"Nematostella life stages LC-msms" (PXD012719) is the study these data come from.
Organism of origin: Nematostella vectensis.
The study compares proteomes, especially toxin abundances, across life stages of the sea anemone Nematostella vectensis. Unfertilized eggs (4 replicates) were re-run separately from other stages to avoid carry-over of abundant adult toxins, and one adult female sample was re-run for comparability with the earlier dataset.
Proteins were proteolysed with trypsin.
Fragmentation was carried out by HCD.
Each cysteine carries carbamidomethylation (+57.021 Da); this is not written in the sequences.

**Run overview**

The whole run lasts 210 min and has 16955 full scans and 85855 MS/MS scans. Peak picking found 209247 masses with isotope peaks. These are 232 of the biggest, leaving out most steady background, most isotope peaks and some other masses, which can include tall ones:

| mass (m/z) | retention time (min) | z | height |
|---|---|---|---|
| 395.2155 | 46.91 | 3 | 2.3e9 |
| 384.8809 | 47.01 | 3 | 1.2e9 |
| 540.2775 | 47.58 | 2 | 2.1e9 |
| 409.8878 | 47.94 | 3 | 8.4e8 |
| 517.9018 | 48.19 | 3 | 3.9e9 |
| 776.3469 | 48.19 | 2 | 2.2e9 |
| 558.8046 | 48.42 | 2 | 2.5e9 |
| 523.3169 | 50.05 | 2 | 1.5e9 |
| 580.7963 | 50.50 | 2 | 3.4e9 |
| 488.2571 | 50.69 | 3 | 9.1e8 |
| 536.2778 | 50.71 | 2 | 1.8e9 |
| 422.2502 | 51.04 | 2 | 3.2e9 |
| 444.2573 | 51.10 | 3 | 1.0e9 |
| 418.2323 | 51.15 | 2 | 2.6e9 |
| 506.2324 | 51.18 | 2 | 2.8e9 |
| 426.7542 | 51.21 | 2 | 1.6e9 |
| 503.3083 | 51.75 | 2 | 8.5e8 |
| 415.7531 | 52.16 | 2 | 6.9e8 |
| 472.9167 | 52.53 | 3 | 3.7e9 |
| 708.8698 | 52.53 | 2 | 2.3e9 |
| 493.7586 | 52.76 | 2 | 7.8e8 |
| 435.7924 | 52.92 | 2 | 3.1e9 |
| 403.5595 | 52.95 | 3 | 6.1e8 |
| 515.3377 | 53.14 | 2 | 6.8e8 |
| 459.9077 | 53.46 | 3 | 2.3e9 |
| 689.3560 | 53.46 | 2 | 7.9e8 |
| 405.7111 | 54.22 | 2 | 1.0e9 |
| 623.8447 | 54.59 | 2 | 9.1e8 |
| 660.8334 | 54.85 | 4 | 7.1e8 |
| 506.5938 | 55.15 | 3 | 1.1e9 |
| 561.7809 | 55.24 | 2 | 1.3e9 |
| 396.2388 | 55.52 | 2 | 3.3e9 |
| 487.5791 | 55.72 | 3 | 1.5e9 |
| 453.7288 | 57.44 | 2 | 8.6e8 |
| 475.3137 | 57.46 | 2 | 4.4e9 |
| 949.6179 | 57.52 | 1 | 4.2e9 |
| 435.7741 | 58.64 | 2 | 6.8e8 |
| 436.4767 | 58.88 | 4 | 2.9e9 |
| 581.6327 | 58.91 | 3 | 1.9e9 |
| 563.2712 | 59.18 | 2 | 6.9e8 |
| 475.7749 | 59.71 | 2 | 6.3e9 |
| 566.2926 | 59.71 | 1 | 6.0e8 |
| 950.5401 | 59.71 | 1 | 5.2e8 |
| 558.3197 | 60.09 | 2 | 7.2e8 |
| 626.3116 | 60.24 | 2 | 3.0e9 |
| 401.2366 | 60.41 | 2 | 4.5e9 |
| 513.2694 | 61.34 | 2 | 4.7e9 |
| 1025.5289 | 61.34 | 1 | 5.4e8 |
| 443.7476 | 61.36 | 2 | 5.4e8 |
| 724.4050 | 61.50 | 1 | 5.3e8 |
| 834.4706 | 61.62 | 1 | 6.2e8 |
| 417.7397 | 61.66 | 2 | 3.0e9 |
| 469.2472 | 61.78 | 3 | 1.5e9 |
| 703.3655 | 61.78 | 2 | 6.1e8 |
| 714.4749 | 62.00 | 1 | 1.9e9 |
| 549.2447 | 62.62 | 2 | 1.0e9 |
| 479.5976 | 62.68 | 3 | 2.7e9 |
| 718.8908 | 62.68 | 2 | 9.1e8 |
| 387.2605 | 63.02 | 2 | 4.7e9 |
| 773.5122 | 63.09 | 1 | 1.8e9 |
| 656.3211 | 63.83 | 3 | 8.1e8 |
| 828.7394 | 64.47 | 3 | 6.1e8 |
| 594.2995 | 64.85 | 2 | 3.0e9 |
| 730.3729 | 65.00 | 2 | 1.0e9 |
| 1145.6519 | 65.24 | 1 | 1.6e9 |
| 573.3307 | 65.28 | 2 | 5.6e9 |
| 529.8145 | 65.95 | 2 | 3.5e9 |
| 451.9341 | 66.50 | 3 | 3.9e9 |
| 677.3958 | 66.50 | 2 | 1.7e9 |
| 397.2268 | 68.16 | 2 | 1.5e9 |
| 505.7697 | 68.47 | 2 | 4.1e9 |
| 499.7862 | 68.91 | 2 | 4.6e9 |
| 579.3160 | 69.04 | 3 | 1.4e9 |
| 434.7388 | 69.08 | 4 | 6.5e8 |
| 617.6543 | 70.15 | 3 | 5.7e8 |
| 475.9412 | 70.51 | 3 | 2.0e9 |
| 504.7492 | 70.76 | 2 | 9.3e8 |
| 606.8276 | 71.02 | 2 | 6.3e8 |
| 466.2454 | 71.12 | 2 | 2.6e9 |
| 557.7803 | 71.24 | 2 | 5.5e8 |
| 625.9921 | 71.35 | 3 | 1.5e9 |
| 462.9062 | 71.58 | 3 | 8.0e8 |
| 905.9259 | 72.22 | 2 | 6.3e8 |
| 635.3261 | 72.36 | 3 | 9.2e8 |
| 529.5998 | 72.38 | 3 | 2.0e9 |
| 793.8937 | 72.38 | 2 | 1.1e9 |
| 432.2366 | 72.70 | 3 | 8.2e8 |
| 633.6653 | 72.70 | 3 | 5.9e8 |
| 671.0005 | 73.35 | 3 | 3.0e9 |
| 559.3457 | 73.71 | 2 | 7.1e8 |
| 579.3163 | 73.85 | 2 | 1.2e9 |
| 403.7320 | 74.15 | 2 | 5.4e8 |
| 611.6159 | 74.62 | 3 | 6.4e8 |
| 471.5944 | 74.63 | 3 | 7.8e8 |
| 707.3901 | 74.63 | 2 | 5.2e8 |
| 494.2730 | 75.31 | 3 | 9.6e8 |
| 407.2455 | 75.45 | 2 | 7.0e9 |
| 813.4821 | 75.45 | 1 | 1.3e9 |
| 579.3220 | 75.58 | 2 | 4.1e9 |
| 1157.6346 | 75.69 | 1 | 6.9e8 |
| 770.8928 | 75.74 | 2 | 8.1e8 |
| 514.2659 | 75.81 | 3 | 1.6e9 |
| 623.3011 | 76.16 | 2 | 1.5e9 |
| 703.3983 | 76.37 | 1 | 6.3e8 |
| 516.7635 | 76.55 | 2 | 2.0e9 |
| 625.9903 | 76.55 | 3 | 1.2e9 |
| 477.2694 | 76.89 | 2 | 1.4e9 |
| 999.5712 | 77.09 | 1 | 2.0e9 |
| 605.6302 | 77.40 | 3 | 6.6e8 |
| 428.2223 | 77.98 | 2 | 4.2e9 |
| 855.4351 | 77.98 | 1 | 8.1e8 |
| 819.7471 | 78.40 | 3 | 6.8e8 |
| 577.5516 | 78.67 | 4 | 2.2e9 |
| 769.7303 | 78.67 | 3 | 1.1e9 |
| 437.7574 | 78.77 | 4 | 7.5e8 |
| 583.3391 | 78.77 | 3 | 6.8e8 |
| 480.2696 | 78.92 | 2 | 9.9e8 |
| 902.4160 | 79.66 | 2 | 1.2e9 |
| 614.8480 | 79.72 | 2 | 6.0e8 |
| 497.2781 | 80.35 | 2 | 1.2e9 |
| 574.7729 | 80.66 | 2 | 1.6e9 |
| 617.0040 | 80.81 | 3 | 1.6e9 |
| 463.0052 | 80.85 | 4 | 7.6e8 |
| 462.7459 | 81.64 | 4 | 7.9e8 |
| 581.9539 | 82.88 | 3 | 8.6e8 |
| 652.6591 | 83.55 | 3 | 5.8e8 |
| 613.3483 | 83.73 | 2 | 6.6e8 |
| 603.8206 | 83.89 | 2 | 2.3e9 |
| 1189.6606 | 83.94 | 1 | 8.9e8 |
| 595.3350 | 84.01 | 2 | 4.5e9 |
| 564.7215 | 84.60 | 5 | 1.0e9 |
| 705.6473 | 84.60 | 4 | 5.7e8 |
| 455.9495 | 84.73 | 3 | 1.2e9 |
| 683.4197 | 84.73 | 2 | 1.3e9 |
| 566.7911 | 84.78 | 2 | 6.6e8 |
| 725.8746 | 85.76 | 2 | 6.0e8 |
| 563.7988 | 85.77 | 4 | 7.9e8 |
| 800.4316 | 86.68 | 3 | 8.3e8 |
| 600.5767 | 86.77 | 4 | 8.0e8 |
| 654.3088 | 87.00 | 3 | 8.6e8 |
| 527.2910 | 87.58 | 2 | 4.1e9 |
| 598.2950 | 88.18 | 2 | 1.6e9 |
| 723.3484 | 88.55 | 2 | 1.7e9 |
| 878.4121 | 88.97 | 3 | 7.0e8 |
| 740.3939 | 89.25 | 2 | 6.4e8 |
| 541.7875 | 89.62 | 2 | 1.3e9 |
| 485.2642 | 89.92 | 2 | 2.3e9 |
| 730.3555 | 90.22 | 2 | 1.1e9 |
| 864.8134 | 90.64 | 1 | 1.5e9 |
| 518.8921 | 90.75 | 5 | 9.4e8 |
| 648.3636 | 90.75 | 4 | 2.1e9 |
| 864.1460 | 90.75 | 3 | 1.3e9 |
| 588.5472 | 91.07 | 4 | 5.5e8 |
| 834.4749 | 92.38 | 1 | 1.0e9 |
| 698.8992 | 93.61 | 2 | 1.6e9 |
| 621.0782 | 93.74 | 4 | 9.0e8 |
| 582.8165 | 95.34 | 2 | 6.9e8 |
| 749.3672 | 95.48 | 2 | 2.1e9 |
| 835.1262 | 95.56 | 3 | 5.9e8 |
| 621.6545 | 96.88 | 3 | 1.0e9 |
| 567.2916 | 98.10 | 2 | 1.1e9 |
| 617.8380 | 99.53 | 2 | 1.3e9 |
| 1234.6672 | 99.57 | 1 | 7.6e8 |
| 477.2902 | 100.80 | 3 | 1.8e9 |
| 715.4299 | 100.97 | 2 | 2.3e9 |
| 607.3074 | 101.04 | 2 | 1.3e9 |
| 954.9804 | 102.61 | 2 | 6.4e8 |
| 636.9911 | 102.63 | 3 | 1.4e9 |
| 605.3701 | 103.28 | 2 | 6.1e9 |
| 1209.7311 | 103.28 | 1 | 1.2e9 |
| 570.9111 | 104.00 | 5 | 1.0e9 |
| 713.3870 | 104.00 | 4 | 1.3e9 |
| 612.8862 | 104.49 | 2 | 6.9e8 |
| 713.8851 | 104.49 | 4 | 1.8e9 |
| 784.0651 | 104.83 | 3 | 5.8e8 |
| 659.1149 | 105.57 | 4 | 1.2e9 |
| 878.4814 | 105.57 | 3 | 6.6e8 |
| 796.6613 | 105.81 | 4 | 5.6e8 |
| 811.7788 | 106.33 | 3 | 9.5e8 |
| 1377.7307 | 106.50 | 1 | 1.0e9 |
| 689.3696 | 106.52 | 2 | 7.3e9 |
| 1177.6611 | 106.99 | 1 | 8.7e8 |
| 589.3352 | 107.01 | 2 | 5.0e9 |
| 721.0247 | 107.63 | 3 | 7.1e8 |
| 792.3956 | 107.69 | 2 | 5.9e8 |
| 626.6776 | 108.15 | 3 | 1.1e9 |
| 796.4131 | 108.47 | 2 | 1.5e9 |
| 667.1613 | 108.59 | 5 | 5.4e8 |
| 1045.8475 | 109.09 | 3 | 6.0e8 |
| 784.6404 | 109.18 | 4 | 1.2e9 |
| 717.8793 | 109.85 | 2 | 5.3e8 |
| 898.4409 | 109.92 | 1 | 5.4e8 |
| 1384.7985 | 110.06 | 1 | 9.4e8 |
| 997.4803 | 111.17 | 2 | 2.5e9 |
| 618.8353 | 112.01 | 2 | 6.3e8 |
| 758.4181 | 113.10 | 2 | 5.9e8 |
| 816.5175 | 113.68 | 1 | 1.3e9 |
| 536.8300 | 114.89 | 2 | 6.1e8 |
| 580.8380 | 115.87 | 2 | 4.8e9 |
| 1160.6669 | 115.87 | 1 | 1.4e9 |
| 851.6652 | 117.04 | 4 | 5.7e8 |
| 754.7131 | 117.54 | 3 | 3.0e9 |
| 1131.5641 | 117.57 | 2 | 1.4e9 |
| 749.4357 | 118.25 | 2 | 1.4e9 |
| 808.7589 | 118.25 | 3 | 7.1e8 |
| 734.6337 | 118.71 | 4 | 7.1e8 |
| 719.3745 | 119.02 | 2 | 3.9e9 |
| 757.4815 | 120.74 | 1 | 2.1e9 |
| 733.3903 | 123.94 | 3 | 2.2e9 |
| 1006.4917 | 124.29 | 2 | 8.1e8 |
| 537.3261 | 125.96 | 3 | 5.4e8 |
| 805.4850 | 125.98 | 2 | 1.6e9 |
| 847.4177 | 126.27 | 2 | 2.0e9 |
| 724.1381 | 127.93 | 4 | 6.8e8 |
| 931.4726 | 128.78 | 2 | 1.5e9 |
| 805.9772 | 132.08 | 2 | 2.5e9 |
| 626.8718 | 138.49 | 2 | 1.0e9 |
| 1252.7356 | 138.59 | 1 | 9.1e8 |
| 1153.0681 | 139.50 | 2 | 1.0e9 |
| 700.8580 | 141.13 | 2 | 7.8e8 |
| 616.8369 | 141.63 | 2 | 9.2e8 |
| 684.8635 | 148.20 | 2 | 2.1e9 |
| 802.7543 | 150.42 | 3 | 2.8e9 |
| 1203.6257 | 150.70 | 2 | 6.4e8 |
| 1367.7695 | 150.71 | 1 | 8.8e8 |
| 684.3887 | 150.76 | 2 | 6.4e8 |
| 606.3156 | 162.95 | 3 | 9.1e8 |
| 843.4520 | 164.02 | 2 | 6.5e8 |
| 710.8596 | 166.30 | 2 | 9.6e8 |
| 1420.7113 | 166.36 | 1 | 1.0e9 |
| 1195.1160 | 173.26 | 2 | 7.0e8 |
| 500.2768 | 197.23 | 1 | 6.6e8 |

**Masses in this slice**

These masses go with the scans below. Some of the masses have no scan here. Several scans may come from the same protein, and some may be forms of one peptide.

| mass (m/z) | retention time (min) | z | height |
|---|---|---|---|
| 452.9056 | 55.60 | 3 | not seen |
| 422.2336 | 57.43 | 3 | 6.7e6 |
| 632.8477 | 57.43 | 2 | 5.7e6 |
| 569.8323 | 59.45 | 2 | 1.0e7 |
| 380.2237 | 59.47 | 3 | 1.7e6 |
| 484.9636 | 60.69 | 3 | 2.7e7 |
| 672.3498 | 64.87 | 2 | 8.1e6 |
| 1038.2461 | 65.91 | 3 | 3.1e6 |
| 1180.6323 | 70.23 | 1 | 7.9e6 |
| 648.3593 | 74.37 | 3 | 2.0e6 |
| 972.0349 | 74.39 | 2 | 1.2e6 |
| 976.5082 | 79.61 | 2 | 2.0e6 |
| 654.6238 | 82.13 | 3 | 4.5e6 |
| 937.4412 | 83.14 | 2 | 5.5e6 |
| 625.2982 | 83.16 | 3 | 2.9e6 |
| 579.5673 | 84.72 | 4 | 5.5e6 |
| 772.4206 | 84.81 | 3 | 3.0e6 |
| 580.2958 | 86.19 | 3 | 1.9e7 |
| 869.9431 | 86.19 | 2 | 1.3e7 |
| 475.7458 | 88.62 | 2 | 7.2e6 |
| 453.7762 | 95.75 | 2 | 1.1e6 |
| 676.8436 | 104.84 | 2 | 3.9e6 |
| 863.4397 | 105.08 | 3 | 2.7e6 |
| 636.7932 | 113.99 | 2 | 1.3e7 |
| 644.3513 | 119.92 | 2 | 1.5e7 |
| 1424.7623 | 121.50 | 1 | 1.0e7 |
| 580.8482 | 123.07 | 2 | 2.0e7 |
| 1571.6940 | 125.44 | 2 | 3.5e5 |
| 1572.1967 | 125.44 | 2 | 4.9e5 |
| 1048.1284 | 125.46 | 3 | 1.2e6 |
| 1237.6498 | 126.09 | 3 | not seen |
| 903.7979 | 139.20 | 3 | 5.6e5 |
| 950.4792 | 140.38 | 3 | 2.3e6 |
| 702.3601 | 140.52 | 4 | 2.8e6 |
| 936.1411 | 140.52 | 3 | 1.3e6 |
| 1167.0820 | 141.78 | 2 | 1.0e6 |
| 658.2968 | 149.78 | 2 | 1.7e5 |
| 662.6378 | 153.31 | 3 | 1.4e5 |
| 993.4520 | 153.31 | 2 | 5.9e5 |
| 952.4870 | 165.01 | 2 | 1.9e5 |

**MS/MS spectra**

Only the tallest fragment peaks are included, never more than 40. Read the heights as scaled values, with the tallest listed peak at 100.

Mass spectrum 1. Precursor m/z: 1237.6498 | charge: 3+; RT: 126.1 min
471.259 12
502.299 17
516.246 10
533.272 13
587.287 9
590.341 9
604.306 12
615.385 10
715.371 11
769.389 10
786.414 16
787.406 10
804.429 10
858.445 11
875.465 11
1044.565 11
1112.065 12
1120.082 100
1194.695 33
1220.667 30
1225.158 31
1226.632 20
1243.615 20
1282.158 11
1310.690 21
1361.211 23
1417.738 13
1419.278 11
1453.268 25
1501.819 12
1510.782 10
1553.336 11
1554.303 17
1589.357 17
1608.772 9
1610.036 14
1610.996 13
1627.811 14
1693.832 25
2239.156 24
Peptide call: SFANLASIALTGNPIPGNSPVADKDLTSENVINQIK via the M+2 peak (90%)
Protein: Glycerate kinase (NEMVEDRAFT_v1g188893, A7SEK0)
Interpreted peaks:
502.299,y4
516.246,b5-NH3
533.272,b5
587.287,b6-NH3
604.306,b6
615.385,y5
786.414,b8-H2O
787.406,b8-NH3
804.429,b8
858.445,b9-NH3
875.465,b9
1044.565,y9
1120.082,y21^2
1225.158,y23^2
1243.615,b13-NH3
1282.158,y24^2
1310.690,y25^2
1361.211,y26^2
1417.738,y27^2
1453.268,y28^2
1501.819,y13
1553.336,y30^2
2239.156,y21

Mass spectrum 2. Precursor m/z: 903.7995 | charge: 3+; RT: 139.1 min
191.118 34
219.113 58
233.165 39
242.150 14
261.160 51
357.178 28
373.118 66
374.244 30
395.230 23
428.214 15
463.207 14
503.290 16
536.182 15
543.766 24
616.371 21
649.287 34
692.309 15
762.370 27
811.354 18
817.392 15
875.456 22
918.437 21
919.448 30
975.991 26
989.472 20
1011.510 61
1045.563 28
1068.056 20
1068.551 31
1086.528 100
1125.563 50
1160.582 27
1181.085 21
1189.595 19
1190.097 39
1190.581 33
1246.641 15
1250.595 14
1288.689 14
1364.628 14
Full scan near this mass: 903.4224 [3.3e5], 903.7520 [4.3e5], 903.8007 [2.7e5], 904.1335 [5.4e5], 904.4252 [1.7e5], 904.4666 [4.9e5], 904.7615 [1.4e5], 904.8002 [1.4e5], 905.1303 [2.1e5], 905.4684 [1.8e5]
Peptide call: FAIQDIAIEDSFAKDGLLLWCQR (99%)
Protein: Alpha actinin (NEMVEDRAFT_v1g206855, A7S4X0)
Interpreted peaks:
191.118,a2
219.113,b2
242.150,int IQ
357.178,int IQD
428.214,int AIQD
463.207,y3
649.287,y4
762.370,y5
875.456,y6
919.448,y15^2
975.991,y16^2
1011.510,y17^2
1045.563,y8
1068.056,y18^2
1068.551,y18^2 isotope
1125.563,y19^2
1160.582,y9
1181.085,y20-NH3^2
1189.595,y20^2
1190.097,y20^2 isotope
1288.689,y10

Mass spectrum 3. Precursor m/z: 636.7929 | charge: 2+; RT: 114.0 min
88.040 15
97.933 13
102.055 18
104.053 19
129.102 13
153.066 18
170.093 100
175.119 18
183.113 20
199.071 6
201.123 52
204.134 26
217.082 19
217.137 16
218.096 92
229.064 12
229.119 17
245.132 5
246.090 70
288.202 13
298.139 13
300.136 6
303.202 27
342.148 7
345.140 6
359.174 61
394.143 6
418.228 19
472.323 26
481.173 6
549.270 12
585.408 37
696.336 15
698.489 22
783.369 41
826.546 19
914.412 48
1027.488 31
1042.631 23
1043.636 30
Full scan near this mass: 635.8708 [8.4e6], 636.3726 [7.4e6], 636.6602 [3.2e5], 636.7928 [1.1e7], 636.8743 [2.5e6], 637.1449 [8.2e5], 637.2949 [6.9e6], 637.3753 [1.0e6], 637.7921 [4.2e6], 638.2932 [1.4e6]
Peptide call: NMLMSFMDVGK (99%)
Protein: ATP synthase subunit gamma (NEMVEDRAFT_v1g239595, A7RNI6)
Interpreted peaks:
88.040,imm(D)
104.053,imm(M)
129.102,y1-H2O
204.134,y2
217.137,int ML-CO
218.096,a2
229.064,b2-NH3
245.132,int ML
246.090,b2
303.202,y3
342.148,b3-NH3
359.174,b3
394.143,int FMD
418.228,y4
481.173,int SFMD
549.270,y5
696.336,y6
783.369,y7
914.412,y8
1027.488,y9

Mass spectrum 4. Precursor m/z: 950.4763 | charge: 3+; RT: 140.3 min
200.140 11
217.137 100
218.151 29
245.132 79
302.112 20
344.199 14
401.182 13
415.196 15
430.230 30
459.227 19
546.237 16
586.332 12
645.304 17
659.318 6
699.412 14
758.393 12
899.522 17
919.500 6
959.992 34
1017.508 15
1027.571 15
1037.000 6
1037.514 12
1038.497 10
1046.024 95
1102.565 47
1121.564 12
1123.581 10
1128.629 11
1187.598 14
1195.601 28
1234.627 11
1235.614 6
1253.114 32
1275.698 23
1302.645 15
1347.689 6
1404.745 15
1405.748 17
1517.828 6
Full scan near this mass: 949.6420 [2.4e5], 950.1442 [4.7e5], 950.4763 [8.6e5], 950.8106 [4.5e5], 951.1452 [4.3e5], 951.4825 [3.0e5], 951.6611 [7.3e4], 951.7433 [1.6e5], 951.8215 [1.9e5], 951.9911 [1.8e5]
Peptide call: MLVDWLGDGSQELEFTQSILRPDAK via the M+1 peak (90%)
Interpreted peaks:
200.140,y2-H2O
217.137,a2
218.151,y2
245.132,b2
302.112,int DW
344.199,b3
401.182,int VDW
415.196,int DWL
430.230,y4
459.227,b4
586.332,y5
645.304,b5
699.412,y6
758.393,b6
899.522,y8
959.992,y17^2
1017.508,y18^2
1027.571,y9
1037.000,y19-H2O^2
1037.514,y19-NH3^2
1046.024,y19^2
1102.565,y20^2
1128.629,y10
1195.601,y21^2
1253.114,y22^2
1275.698,y11
1302.645,y23^2
1404.745,y12
1405.748,y12 isotope
1517.828,y13

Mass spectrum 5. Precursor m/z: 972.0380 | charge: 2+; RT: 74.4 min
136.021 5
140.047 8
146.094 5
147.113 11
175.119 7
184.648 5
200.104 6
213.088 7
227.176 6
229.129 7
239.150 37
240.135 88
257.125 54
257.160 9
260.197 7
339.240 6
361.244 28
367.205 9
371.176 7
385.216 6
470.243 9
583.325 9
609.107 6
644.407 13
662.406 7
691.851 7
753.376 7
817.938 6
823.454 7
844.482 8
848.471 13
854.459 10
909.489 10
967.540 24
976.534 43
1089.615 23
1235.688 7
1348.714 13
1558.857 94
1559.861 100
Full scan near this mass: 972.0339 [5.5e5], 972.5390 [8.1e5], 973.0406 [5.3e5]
Peptide call: GAQKPLCVIGAGETTVTIK (99%)
Protein: Glycerate kinase (NEMVEDRAFT_v1g188893, A7SEK0)
Interpreted peaks:
147.113,y1
200.104,int AQ
229.129,a3
257.125,b3
257.160,int QK
260.197,y2
339.240,int KPL
361.244,y3
367.205,b4-H2O
371.176,int PLC
385.216,b4
470.243,int PLCV
583.325,int PLCVI
662.406,y6
848.471,y8
854.459,b8
967.540,b9
976.534,y10
1089.615,y11
1348.714,y13
1558.857,y15
1559.861,y15 isotope

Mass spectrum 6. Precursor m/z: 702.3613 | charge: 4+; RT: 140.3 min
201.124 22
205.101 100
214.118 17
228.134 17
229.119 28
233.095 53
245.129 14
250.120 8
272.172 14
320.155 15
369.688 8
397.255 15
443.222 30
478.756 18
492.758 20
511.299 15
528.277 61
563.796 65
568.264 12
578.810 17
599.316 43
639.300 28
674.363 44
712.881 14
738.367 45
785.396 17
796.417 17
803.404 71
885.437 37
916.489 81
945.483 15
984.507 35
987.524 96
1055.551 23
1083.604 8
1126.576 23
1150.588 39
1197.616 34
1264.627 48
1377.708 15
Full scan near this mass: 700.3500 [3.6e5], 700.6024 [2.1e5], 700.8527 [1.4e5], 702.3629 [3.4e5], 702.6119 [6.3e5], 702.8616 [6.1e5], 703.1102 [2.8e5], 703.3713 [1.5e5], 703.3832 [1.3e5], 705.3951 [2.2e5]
Peptide call: MTPFWHAVFVAAALNYAIEYNHLK (90%)
Protein: Uncharacterized protein (NEMVEDRAFT_v1g245229, A7SH21)
Interpreted peaks:
205.101,a2
214.118,int AAA
228.134,int LN
233.095,b2
245.129,int PF
397.255,y3
511.299,y4
568.264,int PFWH
639.300,int PFWHA
674.363,y5
738.367,int PFWHAV
785.396,y6-H2O
803.404,y6
916.489,y7
987.524,y8
1150.588,y9
1264.627,y10
1377.708,y11

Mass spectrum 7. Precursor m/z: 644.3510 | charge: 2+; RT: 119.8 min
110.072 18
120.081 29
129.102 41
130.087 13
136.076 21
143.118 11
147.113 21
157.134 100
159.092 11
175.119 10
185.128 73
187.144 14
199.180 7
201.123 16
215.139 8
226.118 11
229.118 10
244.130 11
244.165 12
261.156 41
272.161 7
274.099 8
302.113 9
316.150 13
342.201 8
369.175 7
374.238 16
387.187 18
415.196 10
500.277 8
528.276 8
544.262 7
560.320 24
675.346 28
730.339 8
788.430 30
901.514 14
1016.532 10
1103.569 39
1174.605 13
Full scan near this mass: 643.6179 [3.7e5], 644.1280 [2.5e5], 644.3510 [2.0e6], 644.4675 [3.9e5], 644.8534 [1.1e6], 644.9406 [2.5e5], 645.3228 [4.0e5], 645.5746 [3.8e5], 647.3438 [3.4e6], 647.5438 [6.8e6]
Peptide call: LASDLLDWINK (99%)
Protein: Alpha actinin (NEMVEDRAFT_v1g206855, A7S4X0)
Interpreted peaks:
129.102,y1-H2O
130.087,y1-NH3
147.113,y1
157.134,a2
159.092,imm(W)
185.128,b2
201.123,int DL-CO
229.118,int DL
244.130,y2-NH3
244.165,a3
261.156,y2
272.161,b3
302.113,int DW
316.150,int SDL
342.201,int DLL
369.175,b4-H2O
374.238,y3
387.187,b4
415.196,int LDW
500.277,b5
560.320,y4
675.346,y5
788.430,y6
901.514,y7
1016.532,y8
1103.569,y9
1174.605,y10

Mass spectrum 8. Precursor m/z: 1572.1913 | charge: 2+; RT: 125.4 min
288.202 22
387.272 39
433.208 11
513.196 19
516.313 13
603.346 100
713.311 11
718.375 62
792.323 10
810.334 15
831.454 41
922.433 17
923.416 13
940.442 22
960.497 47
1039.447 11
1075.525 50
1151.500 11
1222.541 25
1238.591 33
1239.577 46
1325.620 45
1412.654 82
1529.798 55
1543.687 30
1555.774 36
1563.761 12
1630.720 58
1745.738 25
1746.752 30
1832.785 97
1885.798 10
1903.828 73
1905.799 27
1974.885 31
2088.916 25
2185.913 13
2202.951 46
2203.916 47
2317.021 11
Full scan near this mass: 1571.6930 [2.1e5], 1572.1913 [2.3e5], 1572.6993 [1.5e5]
Peptide call: SIYSFDNLNNAASDSMSSYDELDSEVIR via the M+1 peak (98%)
Protein: ATP synthase subunit gamma (NEMVEDRAFT_v1g239595, A7RNI6)
Interpreted peaks:
288.202,y2
387.272,y3
433.208,b4-H2O
513.196,int YSFD
516.313,y4
603.346,y5
713.311,b6
718.375,y6
810.334,b7-NH3
831.454,y7
922.433,b8-H2O
923.416,b8-NH3
940.442,b8
960.497,y8
1075.525,y9
1151.500,b10-NH3
1222.541,b11-NH3
1238.591,y10
1239.577,b11
1325.620,y11
1412.654,y12
1543.687,y13
1630.720,y14
1745.738,y15
1746.752,y15 isotope
1832.785,y16
1885.798,y17-H2O
1903.828,y17
1974.885,y18
2088.916,y19
2185.913,y20-NH3
2202.951,y20

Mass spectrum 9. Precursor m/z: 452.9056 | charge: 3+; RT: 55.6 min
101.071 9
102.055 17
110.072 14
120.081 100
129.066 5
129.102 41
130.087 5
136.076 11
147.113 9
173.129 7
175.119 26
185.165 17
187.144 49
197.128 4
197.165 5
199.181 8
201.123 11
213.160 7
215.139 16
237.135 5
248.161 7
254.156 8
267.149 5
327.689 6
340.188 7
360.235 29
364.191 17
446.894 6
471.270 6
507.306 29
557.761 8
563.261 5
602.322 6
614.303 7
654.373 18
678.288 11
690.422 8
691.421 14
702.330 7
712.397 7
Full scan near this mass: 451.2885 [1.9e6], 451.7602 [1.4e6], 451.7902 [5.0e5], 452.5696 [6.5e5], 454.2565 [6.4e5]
Peptide call: KLDDTEFFGKR via the M+1 peak (99%)
Protein: RRM domain-containing protein (NEMVEDRAFT_v1g230980, A7SV28)
Interpreted peaks:
102.055,imm(E)
120.081,imm(F)
175.119,y1
254.156,y4^2
327.689,y5^2
340.188,b3-NH3
360.235,y3
446.894,parent-NH3^3
507.306,y4
557.761,y9^2
614.303,y10^2
654.373,y5
702.330,b6

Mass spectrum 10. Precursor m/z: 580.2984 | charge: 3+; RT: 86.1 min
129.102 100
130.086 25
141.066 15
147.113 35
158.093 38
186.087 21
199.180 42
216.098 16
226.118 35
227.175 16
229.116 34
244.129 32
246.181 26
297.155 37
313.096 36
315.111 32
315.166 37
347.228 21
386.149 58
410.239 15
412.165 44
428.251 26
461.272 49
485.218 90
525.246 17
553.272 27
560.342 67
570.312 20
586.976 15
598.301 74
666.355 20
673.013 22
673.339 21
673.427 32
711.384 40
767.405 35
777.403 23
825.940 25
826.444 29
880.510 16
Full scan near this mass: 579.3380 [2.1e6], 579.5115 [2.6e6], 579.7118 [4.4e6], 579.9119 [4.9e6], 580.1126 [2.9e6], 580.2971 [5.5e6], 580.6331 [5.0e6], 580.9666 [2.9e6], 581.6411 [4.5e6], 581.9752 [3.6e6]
Peptide call: NAGEMIDKLTLTYNR (90%)
Protein: ATP synthase subunit gamma (NEMVEDRAFT_v1g239595, A7RNI6)
Interpreted peaks:
158.093,a2
186.087,b2
553.272,y4
666.355,y5
767.405,y6
777.403,y13^2

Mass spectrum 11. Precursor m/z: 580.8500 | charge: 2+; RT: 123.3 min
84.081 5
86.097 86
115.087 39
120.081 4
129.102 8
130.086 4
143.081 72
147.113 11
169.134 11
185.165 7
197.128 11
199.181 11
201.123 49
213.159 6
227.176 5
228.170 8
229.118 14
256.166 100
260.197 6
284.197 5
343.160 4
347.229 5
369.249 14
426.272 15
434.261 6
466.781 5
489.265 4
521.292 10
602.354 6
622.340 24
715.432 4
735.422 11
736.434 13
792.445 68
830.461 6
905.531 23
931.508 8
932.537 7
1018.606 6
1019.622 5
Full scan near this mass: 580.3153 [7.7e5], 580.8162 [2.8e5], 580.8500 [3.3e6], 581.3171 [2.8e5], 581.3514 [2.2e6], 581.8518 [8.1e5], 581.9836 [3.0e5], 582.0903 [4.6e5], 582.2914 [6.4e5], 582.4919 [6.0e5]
Peptide call: no confident match

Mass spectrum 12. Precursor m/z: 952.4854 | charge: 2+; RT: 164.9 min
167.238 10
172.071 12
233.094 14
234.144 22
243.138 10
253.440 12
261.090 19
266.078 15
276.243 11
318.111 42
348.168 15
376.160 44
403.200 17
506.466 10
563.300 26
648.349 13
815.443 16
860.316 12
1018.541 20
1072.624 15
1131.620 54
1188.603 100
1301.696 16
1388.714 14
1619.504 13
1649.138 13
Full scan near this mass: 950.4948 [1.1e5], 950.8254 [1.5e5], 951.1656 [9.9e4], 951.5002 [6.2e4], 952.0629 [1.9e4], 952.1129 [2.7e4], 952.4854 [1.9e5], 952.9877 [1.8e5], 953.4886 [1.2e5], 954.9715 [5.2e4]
Peptide call: unknown

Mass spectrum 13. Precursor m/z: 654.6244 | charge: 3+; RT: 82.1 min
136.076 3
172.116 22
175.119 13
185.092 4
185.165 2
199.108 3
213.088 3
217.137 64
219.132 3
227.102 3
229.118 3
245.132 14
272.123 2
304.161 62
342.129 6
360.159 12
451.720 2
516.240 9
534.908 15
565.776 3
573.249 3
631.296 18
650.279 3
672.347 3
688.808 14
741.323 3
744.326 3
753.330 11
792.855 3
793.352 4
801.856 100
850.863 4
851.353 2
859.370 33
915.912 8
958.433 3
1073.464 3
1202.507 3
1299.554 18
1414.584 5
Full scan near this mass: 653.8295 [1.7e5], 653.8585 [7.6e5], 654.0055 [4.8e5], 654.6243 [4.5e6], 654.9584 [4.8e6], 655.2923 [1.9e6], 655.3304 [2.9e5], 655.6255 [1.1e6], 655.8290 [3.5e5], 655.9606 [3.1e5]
Peptide call: MLDPEDMVETERPDER (99%)
Protein: Alpha actinin (NEMVEDRAFT_v1g206855, A7S4X0)
Interpreted peaks:
175.119,y1
185.092,int DP-CO
199.108,int PE-CO
213.088,int DP
217.137,a2
227.102,int PE
229.118,int LD
245.132,b2
304.161,y2
342.129,int DPE
360.159,b3
451.720,y7^2
516.240,y4
534.908,y13^3
565.776,y9^2
573.249,y14^3
631.296,y10^2
672.347,y5
688.808,y11^2
744.326,y12-H2O^2
753.330,y12^2
792.855,y13-H2O^2
793.352,y13-H2O^2 isotope
801.856,y13^2
850.863,y14-NH3^2
859.370,y14^2
915.912,y15^2

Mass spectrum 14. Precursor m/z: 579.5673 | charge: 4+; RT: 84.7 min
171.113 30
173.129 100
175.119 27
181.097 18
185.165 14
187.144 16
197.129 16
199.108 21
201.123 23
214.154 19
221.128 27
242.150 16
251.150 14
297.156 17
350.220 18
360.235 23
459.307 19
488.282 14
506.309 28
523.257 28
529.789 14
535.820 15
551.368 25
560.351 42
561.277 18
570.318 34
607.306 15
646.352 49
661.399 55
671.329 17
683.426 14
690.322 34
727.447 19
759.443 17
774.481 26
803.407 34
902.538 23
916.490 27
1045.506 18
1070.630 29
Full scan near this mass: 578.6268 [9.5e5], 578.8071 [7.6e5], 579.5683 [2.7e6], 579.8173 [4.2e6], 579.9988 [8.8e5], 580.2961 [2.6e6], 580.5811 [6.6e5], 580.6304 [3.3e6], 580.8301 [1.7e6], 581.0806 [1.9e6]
Peptide call: SLPTLGFTHYQPAQLTTVGKR (90%)
Protein: Adenylosuccinate lyase (NEMVEDRAFT_v1g182082, A7RUF4)
Interpreted peaks:
173.129,a2
175.119,y1
201.123,b2
297.156,int QPA
360.235,y3
459.307,y4
535.820,y10^2
560.351,y5
661.399,y6
774.481,y7
902.538,y8
1070.630,y10

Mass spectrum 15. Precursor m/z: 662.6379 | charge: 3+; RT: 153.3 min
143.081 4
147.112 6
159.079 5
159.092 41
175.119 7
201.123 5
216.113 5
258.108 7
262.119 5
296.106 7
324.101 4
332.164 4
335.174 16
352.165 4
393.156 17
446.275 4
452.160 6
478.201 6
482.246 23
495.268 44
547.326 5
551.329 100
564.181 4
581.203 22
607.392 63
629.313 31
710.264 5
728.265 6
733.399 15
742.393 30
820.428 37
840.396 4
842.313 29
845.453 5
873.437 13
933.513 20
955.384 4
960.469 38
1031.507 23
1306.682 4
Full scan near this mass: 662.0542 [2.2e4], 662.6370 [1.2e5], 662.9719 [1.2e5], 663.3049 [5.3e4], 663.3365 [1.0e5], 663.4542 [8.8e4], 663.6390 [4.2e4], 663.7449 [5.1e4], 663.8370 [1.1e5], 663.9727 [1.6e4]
Peptide call: CYQEFNLASMLFFGMK (99%)
Protein: ATP synthase subunit gamma (NEMVEDRAFT_v1g239595, A7RNI6)
Interpreted peaks:
147.112,y1
296.106,a2
324.101,b2
332.164,int SML
335.174,y3
352.165,int FFG
452.160,b3
482.246,y4
564.181,b4-NH3
581.203,b4
629.313,y5
710.264,b5-H2O
728.265,b5
742.393,y6
842.313,b6
873.437,y7
960.469,y8
1031.507,y9

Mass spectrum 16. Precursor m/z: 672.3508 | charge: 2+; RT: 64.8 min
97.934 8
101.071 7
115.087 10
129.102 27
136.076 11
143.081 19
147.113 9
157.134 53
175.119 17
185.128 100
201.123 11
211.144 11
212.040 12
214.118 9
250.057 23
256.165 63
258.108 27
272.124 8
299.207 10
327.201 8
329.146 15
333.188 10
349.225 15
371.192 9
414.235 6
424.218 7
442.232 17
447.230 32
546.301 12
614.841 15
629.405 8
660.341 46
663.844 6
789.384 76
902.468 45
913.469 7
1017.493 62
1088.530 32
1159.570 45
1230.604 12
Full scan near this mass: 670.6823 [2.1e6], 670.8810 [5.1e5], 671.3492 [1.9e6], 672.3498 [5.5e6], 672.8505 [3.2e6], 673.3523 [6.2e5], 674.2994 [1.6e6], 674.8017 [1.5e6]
Peptide call: IAAADLENVNSAR (99%)
Protein: ubiquitinyl hydrolase 1 (NEMVEDRAFT_v1g90769, A7RRA0)
Interpreted peaks:
115.087,int AA-CO
143.081,int AA
157.134,a2
175.119,y1
185.128,b2
214.118,int NV
256.165,b3
258.108,int AAD
299.207,a4
327.201,b4
329.146,int AAAD
333.188,y3
371.192,int AADL
414.235,a5
424.218,b5-H2O
442.232,b5
447.230,y4
546.301,y5
660.341,y6
789.384,y7
902.468,y8
1017.493,y9
1088.530,y10
1159.570,y11
1230.604,y12

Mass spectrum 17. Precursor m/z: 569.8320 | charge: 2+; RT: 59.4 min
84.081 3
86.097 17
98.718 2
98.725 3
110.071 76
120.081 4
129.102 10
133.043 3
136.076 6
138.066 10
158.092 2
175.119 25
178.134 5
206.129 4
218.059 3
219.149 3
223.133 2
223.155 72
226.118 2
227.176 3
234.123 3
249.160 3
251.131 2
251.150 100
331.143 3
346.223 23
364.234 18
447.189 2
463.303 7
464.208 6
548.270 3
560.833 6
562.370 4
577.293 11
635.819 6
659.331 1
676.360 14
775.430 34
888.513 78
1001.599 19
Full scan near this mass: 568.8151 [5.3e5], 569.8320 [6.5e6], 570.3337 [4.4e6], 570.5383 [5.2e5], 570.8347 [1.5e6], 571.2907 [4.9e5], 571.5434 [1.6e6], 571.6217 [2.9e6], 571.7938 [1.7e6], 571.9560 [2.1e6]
Peptide call: HLIVVLSSDR (99%)
Protein: ATP synthase subunit gamma (NEMVEDRAFT_v1g239595, A7RNI6)
Interpreted peaks:
86.097,imm(L/I)
110.071,imm(H)
158.092,y1-NH3
175.119,y1
223.155,a2
227.176,int LI
251.150,b2
346.223,b3-H2O
364.234,b3
463.303,b4
464.208,y4
562.370,b5
577.293,y5
659.331,y6-NH3
676.360,y6
775.430,y7
888.513,y8
1001.599,y9

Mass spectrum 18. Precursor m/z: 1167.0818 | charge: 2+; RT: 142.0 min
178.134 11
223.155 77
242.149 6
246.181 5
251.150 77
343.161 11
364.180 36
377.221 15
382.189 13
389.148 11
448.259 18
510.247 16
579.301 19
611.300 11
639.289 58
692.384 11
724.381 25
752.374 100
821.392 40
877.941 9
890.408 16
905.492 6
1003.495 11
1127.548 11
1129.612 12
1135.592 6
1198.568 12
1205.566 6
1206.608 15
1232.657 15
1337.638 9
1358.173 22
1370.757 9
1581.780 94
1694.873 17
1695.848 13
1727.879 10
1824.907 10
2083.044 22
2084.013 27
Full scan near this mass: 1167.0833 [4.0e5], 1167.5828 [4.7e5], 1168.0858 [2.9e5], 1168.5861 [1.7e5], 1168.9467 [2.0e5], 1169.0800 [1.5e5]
Peptide call: HIMQELPFMATENVIMAMVK (99%)
Protein: Adenylosuccinate lyase (NEMVEDRAFT_v1g182082, A7RUF4)
Interpreted peaks:
223.155,a2
246.181,y2
251.150,b2
343.161,int ENV
364.180,b3-H2O
377.221,y3
382.189,b3
389.148,int MQE
448.259,y4
510.247,b4
579.301,y5
611.300,a5
639.289,b5
692.384,y6
724.381,a6
752.374,b6
821.392,b14^2
877.941,b15^2
905.492,y8
1127.548,b9
1135.592,y10
1198.568,b10
1206.608,y11
1337.638,y12
1581.780,y14
1694.873,y15

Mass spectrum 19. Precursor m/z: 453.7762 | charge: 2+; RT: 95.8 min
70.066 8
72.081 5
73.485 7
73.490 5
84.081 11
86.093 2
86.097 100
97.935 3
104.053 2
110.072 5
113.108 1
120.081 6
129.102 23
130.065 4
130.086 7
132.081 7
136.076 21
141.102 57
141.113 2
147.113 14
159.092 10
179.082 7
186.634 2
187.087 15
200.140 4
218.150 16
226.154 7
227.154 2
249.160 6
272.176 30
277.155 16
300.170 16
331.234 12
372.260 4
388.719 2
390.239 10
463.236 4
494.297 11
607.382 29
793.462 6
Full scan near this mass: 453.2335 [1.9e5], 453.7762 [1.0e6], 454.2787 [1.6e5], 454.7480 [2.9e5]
Peptide call: LWLYLAK (99%)
Protein: Adenylosuccinate lyase (NEMVEDRAFT_v1g182082, A7RUF4)
Interpreted peaks:
84.081,imm(K-NH3)
86.097,imm(L/I)
129.102,y1-H2O
130.086,y1-NH3
136.076,imm(Y)
147.113,y1
159.092,imm(W)
200.140,y2-H2O
218.150,y2
249.160,int LY-CO
272.176,a2
277.155,int LY
300.170,b2
331.234,y3
388.719,y6-NH3^2
390.239,int LYL
463.236,int WLY
494.297,y4
607.382,y5
793.462,y6

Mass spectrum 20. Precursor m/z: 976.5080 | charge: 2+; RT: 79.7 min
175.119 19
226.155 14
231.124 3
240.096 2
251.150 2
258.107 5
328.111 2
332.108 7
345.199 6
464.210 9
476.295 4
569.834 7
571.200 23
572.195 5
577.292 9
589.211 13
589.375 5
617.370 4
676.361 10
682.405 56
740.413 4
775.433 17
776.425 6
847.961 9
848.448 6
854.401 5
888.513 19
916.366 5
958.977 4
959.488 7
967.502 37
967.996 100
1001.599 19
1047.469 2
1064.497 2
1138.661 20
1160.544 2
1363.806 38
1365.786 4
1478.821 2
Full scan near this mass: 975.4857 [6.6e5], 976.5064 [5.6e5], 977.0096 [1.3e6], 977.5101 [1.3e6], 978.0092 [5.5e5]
Against scan 17, this peptide measures about 813.35 Da heavier. Recurring here: scan 17's y1, y4, y5, y6, y7, y8 and y9. Moved by the same mass: that scan's b2 to 1064.497 (b9 here).
Peptide call: QESEDPKHLIVVLSSDR (99%)
Protein: ATP synthase subunit gamma (NEMVEDRAFT_v1g239595, A7RNI6)
Interpreted peaks:
175.119,y1
226.155,int PK
240.096,b2-H2O
251.150,int HL
258.107,b2
328.111,b3-NH3
332.108,int SED
464.210,y4
476.295,int PKHL
569.834,y10^2
571.200,b5-H2O
577.292,y5
589.211,b5
676.361,y6
682.405,y12^2
775.433,y7
847.961,y15^2
888.513,y8
967.502,parent-H2O^2
967.996,parent-NH3^2
1001.599,y9
1047.469,b9-NH3
1064.497,b9
1138.661,y10
1160.544,b10-NH3
1363.806,y12
1478.821,y13

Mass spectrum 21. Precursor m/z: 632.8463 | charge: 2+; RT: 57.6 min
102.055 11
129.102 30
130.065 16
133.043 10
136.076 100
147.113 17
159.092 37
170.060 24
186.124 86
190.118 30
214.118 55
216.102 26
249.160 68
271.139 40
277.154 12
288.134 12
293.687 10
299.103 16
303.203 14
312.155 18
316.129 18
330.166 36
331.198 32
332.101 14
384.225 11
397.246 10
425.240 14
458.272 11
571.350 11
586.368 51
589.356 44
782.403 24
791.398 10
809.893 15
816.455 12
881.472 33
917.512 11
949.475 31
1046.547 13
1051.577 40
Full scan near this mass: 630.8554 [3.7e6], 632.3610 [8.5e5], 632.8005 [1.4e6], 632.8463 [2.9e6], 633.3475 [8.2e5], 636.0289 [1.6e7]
Peptide call: NVGIVSFGDKTK (90%)
Protein: ATP synthase subunit gamma (NEMVEDRAFT_v1g239595, A7RNI6)
Interpreted peaks:
129.102,y1-H2O
147.113,y1
186.124,a2
214.118,b2
271.139,b3
384.225,b4
782.403,y7
881.472,y8
1051.577,y10

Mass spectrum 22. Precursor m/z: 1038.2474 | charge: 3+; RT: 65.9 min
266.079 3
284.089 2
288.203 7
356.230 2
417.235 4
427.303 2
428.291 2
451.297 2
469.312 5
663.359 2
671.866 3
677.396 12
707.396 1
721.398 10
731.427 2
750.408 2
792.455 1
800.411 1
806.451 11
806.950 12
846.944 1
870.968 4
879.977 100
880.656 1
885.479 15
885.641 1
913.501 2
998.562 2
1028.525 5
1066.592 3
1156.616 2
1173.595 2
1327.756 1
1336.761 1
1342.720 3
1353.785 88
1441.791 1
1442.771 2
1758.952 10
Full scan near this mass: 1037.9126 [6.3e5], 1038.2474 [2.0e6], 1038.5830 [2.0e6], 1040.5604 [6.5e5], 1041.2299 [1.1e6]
Peptide call: none found

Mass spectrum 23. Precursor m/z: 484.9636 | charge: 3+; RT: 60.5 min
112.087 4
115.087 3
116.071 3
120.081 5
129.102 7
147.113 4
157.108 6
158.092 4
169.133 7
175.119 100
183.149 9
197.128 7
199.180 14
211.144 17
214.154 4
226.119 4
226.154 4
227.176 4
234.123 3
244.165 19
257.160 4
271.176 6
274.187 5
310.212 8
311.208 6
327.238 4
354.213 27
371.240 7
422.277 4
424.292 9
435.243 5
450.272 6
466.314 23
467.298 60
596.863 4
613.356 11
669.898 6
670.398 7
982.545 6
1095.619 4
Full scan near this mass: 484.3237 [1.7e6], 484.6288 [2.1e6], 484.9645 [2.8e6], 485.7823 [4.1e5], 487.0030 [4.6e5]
Peptide call: ILYRPQPQVLPK via the M+1 peak (90%)
Protein: Prohibitin (NEMVEDRAFT_v1g177481, A7RG85)
Interpreted peaks:
112.087,imm(R-NH3)
129.102,y1-H2O
147.113,y1
199.180,a2
226.154,y2-H2O
227.176,b2
244.165,y2
613.356,y10^2
669.898,y11^2
670.398,y11^2 isotope

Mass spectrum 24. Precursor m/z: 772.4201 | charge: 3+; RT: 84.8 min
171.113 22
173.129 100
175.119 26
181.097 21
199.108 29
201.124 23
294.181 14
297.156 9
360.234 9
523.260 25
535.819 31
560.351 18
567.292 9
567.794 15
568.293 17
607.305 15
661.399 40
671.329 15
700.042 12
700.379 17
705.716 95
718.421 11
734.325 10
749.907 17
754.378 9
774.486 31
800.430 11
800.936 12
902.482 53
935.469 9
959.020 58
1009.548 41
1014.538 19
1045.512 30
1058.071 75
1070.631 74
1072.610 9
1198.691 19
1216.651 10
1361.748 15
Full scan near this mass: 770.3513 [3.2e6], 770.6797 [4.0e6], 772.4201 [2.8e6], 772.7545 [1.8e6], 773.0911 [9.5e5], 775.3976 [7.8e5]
The same neutral mass as scan 14, at another charge and at about the same time. The peaks in common include that scan's b2, y1, y3, y5, y6, y7, y10 and y10^2.
Peptide call: SLPTLGFTHYQPAQLTTVGKR (99%)
Protein: Adenylosuccinate lyase (NEMVEDRAFT_v1g182082, A7RUF4)
Interpreted peaks:
171.113,int LG
173.129,a2
175.119,y1
181.097,int PT-H2O
199.108,int PT
201.124,b2
297.156,int QPA
360.234,y3
535.819,y10^2
560.351,y5
661.399,y6
705.716,y19^3
749.907,y13^2
774.486,y7
800.430,y14^2
800.936,y14^2 isotope
902.482,y16^2
959.020,y17^2
1009.548,y18^2
1058.071,y19^2
1070.631,y10
1198.691,y11
1361.748,y12

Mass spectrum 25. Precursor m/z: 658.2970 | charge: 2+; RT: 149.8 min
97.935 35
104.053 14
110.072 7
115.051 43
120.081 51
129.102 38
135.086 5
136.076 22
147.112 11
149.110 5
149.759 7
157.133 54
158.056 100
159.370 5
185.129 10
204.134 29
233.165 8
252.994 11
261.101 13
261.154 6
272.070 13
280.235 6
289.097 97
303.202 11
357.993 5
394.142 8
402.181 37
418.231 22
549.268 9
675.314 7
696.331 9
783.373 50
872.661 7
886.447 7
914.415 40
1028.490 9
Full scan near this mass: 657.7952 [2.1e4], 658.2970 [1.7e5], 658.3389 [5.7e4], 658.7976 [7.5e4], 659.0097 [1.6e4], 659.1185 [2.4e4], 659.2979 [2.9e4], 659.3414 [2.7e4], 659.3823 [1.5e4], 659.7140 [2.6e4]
Compared with scan 3, this peptide measures about 43.01 Da heavier. Recurring here: that scan's y2, y3, y4, y5, y6, y7 and y8. Moved by the same mass: scan 3's b2 to 289.097, b3 to 402.181.
Peptide call: (+43.01)-NMLMSFMDVGK (90%)
Protein: ATP synthase subunit gamma (NEMVEDRAFT_v1g239595, A7RNI6)
Interpreted peaks:
104.053,imm(M)
120.081,imm(F)
129.102,y1-H2O
147.112,y1
158.056,b1
204.134,y2
261.101,a2
272.070,b2-NH3
289.097,b2
303.202,y3
394.142,int FMD
402.181,b3
418.231,y4
549.268,y5
696.331,y6
783.373,y7
914.415,y8

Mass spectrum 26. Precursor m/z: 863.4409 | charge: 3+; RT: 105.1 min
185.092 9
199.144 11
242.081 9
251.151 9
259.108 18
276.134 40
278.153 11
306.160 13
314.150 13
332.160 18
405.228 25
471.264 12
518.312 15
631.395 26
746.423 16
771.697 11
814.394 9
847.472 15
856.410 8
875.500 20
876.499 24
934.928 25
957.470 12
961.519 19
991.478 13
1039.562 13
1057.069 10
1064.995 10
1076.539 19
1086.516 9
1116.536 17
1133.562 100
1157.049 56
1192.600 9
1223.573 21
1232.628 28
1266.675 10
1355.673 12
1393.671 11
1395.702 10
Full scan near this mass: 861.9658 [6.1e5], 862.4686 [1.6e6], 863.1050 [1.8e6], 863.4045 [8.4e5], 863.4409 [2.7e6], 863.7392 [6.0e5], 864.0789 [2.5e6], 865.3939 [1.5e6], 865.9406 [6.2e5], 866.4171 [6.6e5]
Peptide call: AAPIIHLGATSCYVGDNTDLIVMR via the M+1 peak (90%)
Protein: Adenylosuccinate lyase (NEMVEDRAFT_v1g182082, A7RUF4)
Interpreted peaks:
251.151,int IH
306.160,y2
405.228,y3
518.312,y4
631.395,y5
746.423,y6
847.472,y7
961.519,y8
1076.539,y9
1116.536,y10-NH3
1133.562,y10
1232.628,y11
1355.673,b13
1395.702,y12

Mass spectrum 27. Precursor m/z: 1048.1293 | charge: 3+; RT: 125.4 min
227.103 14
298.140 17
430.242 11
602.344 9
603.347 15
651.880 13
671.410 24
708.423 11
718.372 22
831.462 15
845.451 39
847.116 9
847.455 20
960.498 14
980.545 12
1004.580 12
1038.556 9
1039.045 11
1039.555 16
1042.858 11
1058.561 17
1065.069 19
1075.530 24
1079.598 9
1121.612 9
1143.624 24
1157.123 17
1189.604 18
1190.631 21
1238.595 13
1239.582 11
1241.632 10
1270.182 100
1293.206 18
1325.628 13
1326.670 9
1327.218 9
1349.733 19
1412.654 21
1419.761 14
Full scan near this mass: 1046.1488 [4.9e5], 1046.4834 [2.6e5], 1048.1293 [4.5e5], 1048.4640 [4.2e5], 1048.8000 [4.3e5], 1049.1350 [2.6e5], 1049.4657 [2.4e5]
Peptide call: SIYSFDNLNNAASDSMSSYDELDSEVIR (90%)
Protein: ATP synthase subunit gamma (NEMVEDRAFT_v1g239595, A7RNI6)
Interpreted peaks:
603.347,y5
718.372,y6
831.462,y7
960.498,y8
1075.530,y9
1238.595,y10
1239.582,b11
1325.628,y11
1412.654,y12

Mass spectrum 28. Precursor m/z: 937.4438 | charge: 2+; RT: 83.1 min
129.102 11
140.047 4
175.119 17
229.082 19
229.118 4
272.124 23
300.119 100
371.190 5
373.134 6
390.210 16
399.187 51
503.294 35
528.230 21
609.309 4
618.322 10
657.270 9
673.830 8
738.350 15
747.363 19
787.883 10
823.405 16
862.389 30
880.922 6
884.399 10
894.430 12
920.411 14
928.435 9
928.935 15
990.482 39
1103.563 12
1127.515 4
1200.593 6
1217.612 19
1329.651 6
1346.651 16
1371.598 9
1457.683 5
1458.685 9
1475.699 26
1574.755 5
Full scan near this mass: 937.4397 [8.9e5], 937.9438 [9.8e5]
Peptide call: (+42.01)-ADAVEENIKDEDISQR (99%)
Protein: ubiquitinyl hydrolase 1 (NEMVEDRAFT_v1g90769, A7RRA0)
Interpreted peaks:
175.119,y1
229.082,b2
229.118,int VE
272.124,a3
300.119,b3
371.190,a4
373.134,int EEN
390.210,y3
399.187,b4
503.294,y4
528.230,b5
609.309,y10^2
618.322,y5
657.270,b6
673.830,y11^2
738.350,y12^2
747.363,y6
787.883,y13^2
823.405,y14^2
862.389,y7
880.922,y15^2
884.399,b8
928.435,parent-H2O^2
928.935,parent-NH3^2
990.482,y8
1103.563,y9
1127.515,b10
1200.593,y10-NH3
1217.612,y10
1346.651,y11
1371.598,b12
1457.683,y12-H2O
1475.699,y12
1574.755,y13

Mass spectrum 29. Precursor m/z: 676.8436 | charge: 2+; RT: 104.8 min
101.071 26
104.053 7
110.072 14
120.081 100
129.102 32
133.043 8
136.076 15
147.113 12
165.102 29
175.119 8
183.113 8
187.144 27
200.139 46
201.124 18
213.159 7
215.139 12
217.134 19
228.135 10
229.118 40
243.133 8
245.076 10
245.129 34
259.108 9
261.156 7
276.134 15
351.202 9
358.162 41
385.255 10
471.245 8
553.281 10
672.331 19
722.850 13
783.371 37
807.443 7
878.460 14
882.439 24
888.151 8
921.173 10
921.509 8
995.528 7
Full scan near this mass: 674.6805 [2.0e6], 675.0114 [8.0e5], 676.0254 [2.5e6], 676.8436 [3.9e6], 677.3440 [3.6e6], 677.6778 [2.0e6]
Peptide call: LDELVTEMAGFK (99%)
Protein: Adenylosuccinate lyase (NEMVEDRAFT_v1g182082, A7RUF4)
Interpreted peaks:
104.053,imm(M)
120.081,imm(F)
129.102,y1-H2O
147.113,y1
201.124,a2
213.159,int LV
215.139,int EL-CO
229.118,b2
243.133,int EL
245.076,int DE
276.134,int AGF
351.202,y3
358.162,b3
471.245,b4
553.281,y5
783.371,y7
882.439,y8
995.528,y9

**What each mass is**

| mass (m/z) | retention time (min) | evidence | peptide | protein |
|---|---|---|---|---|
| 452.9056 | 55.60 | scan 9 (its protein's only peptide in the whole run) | KLDDTEFFGKR via the M+1 peak | RRM domain-containing protein (A7SV28) (rests on one peptide) |
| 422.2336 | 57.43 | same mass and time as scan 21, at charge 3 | NVGIVSFGDKTK | ATP synthase subunit gamma (A7RNI6) |
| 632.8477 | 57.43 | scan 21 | NVGIVSFGDKTK | ATP synthase subunit gamma (A7RNI6) |
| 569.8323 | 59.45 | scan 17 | HLIVVLSSDR | ATP synthase subunit gamma (A7RNI6) |
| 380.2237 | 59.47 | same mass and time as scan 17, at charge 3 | HLIVVLSSDR | ATP synthase subunit gamma (A7RNI6) |
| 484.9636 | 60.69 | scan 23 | ILYRPQPQVLPK via the M+1 peak | Prohibitin (A7RG85) |
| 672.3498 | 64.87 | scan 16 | IAAADLENVNSAR | ubiquitinyl hydrolase 1 (A7RRA0) |
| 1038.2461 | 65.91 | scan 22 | no label | - |
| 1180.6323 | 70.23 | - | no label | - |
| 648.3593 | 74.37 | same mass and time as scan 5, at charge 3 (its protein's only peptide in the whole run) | GAQKPLCVIGAGETTVTIK | Glycerate kinase (A7SEK0) (rests on one peptide) |
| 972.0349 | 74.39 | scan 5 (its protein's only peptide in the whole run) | GAQKPLCVIGAGETTVTIK | Glycerate kinase (A7SEK0) (rests on one peptide) |
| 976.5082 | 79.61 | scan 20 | QESEDPKHLIVVLSSDR | ATP synthase subunit gamma (A7RNI6) |
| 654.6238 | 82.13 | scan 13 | MLDPEDMVETERPDER | Alpha actinin (A7S4X0) |
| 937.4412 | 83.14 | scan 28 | (+42.01)-ADAVEENIKDEDISQR | ubiquitinyl hydrolase 1 (A7RRA0) |
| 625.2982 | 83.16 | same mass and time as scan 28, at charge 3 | (+42.01)-ADAVEENIKDEDISQR | ubiquitinyl hydrolase 1 (A7RRA0) |
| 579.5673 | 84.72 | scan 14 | SLPTLGFTHYQPAQLTTVGKR | Adenylosuccinate lyase (A7RUF4) |
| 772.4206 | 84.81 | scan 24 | SLPTLGFTHYQPAQLTTVGKR | Adenylosuccinate lyase (A7RUF4) |
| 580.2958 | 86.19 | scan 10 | NAGEMIDKLTLTYNR | ATP synthase subunit gamma (A7RNI6) |
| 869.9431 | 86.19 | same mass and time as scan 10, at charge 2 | NAGEMIDKLTLTYNR | ATP synthase subunit gamma (A7RNI6) |
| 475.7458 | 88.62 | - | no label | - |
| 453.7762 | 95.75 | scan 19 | LWLYLAK | Adenylosuccinate lyase (A7RUF4) |
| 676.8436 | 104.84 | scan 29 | LDELVTEMAGFK | Adenylosuccinate lyase (A7RUF4) |
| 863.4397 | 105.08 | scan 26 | AAPIIHLGATSCYVGDNTDLIVMR via the M+1 peak | Adenylosuccinate lyase (A7RUF4) |
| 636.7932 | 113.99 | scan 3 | NMLMSFMDVGK | ATP synthase subunit gamma (A7RNI6) |
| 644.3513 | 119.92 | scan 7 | LASDLLDWINK | Alpha actinin (A7S4X0) |
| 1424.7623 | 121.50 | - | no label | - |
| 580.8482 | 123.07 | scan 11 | no label | - |
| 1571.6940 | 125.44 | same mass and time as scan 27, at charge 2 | SIYSFDNLNNAASDSMSSYDELDSEVIR | ATP synthase subunit gamma (A7RNI6) |
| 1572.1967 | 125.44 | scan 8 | SIYSFDNLNNAASDSMSSYDELDSEVIR via the M+1 peak | ATP synthase subunit gamma (A7RNI6) |
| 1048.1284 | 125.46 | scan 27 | SIYSFDNLNNAASDSMSSYDELDSEVIR | ATP synthase subunit gamma (A7RNI6) |
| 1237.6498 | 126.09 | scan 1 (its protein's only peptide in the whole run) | SFANLASIALTGNPIPGNSPVADKDLTSENVINQIK via the M+2 peak | Glycerate kinase (A7SEK0) (rests on one peptide) |
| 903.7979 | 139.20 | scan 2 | FAIQDIAIEDSFAKDGLLLWCQR | Alpha actinin (A7S4X0) |
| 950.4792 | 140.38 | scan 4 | MLVDWLGDGSQELEFTQSILRPDAK via the M+1 peak | - |
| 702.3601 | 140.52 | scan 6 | MTPFWHAVFVAAALNYAIEYNHLK | Uncharacterized protein (A7SH21) |
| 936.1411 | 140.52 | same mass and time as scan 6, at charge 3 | MTPFWHAVFVAAALNYAIEYNHLK | Uncharacterized protein (A7SH21) |
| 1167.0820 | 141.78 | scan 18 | HIMQELPFMATENVIMAMVK | Adenylosuccinate lyase (A7RUF4) |
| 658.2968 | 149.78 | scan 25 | (+43.01)-NMLMSFMDVGK | ATP synthase subunit gamma (A7RNI6) |
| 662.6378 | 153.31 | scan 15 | CYQEFNLASMLFFGMK | ATP synthase subunit gamma (A7RNI6) |
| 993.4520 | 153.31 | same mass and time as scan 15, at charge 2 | CYQEFNLASMLFFGMK | ATP synthase subunit gamma (A7RNI6) |
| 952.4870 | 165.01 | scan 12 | no label | - |

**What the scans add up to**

- Scans 1 and 5: 2 peptides of Glycerate kinase (NEMVEDRAFT_v1g188893, A7SEK0). These scans cover residues 339-393 of its 501 residues.
- Scans 2, 7 and 13: 3 peptides of Alpha actinin (NEMVEDRAFT_v1g206855, A7S4X0). These scans cover residues 130-152, 217-232 and 278-288 of its 896 residues.
- Scans 3, 8, 10, 15, 17, 20, 21, 25 and 27: 7 peptides of ATP synthase subunit gamma (NEMVEDRAFT_v1g239595, A7RNI6). These scans cover residues 82-98, 123-134, 144-154, 198-241 and 261-275 of its 295 residues.
- Scans 14, 18, 19, 24, 26 and 29: 5 peptides of Adenylosuccinate lyase (NEMVEDRAFT_v1g182082, A7RUF4). These scans cover residues 41-47, 101-124, 150-170, 221-232 and 371-390 of its 483 residues.
- Scans 16 and 28: 2 peptides of ubiquitinyl hydrolase 1 (NEMVEDRAFT_v1g90769, A7RRA0). These scans cover residues 2-17 and 113-125 of its 276 residues.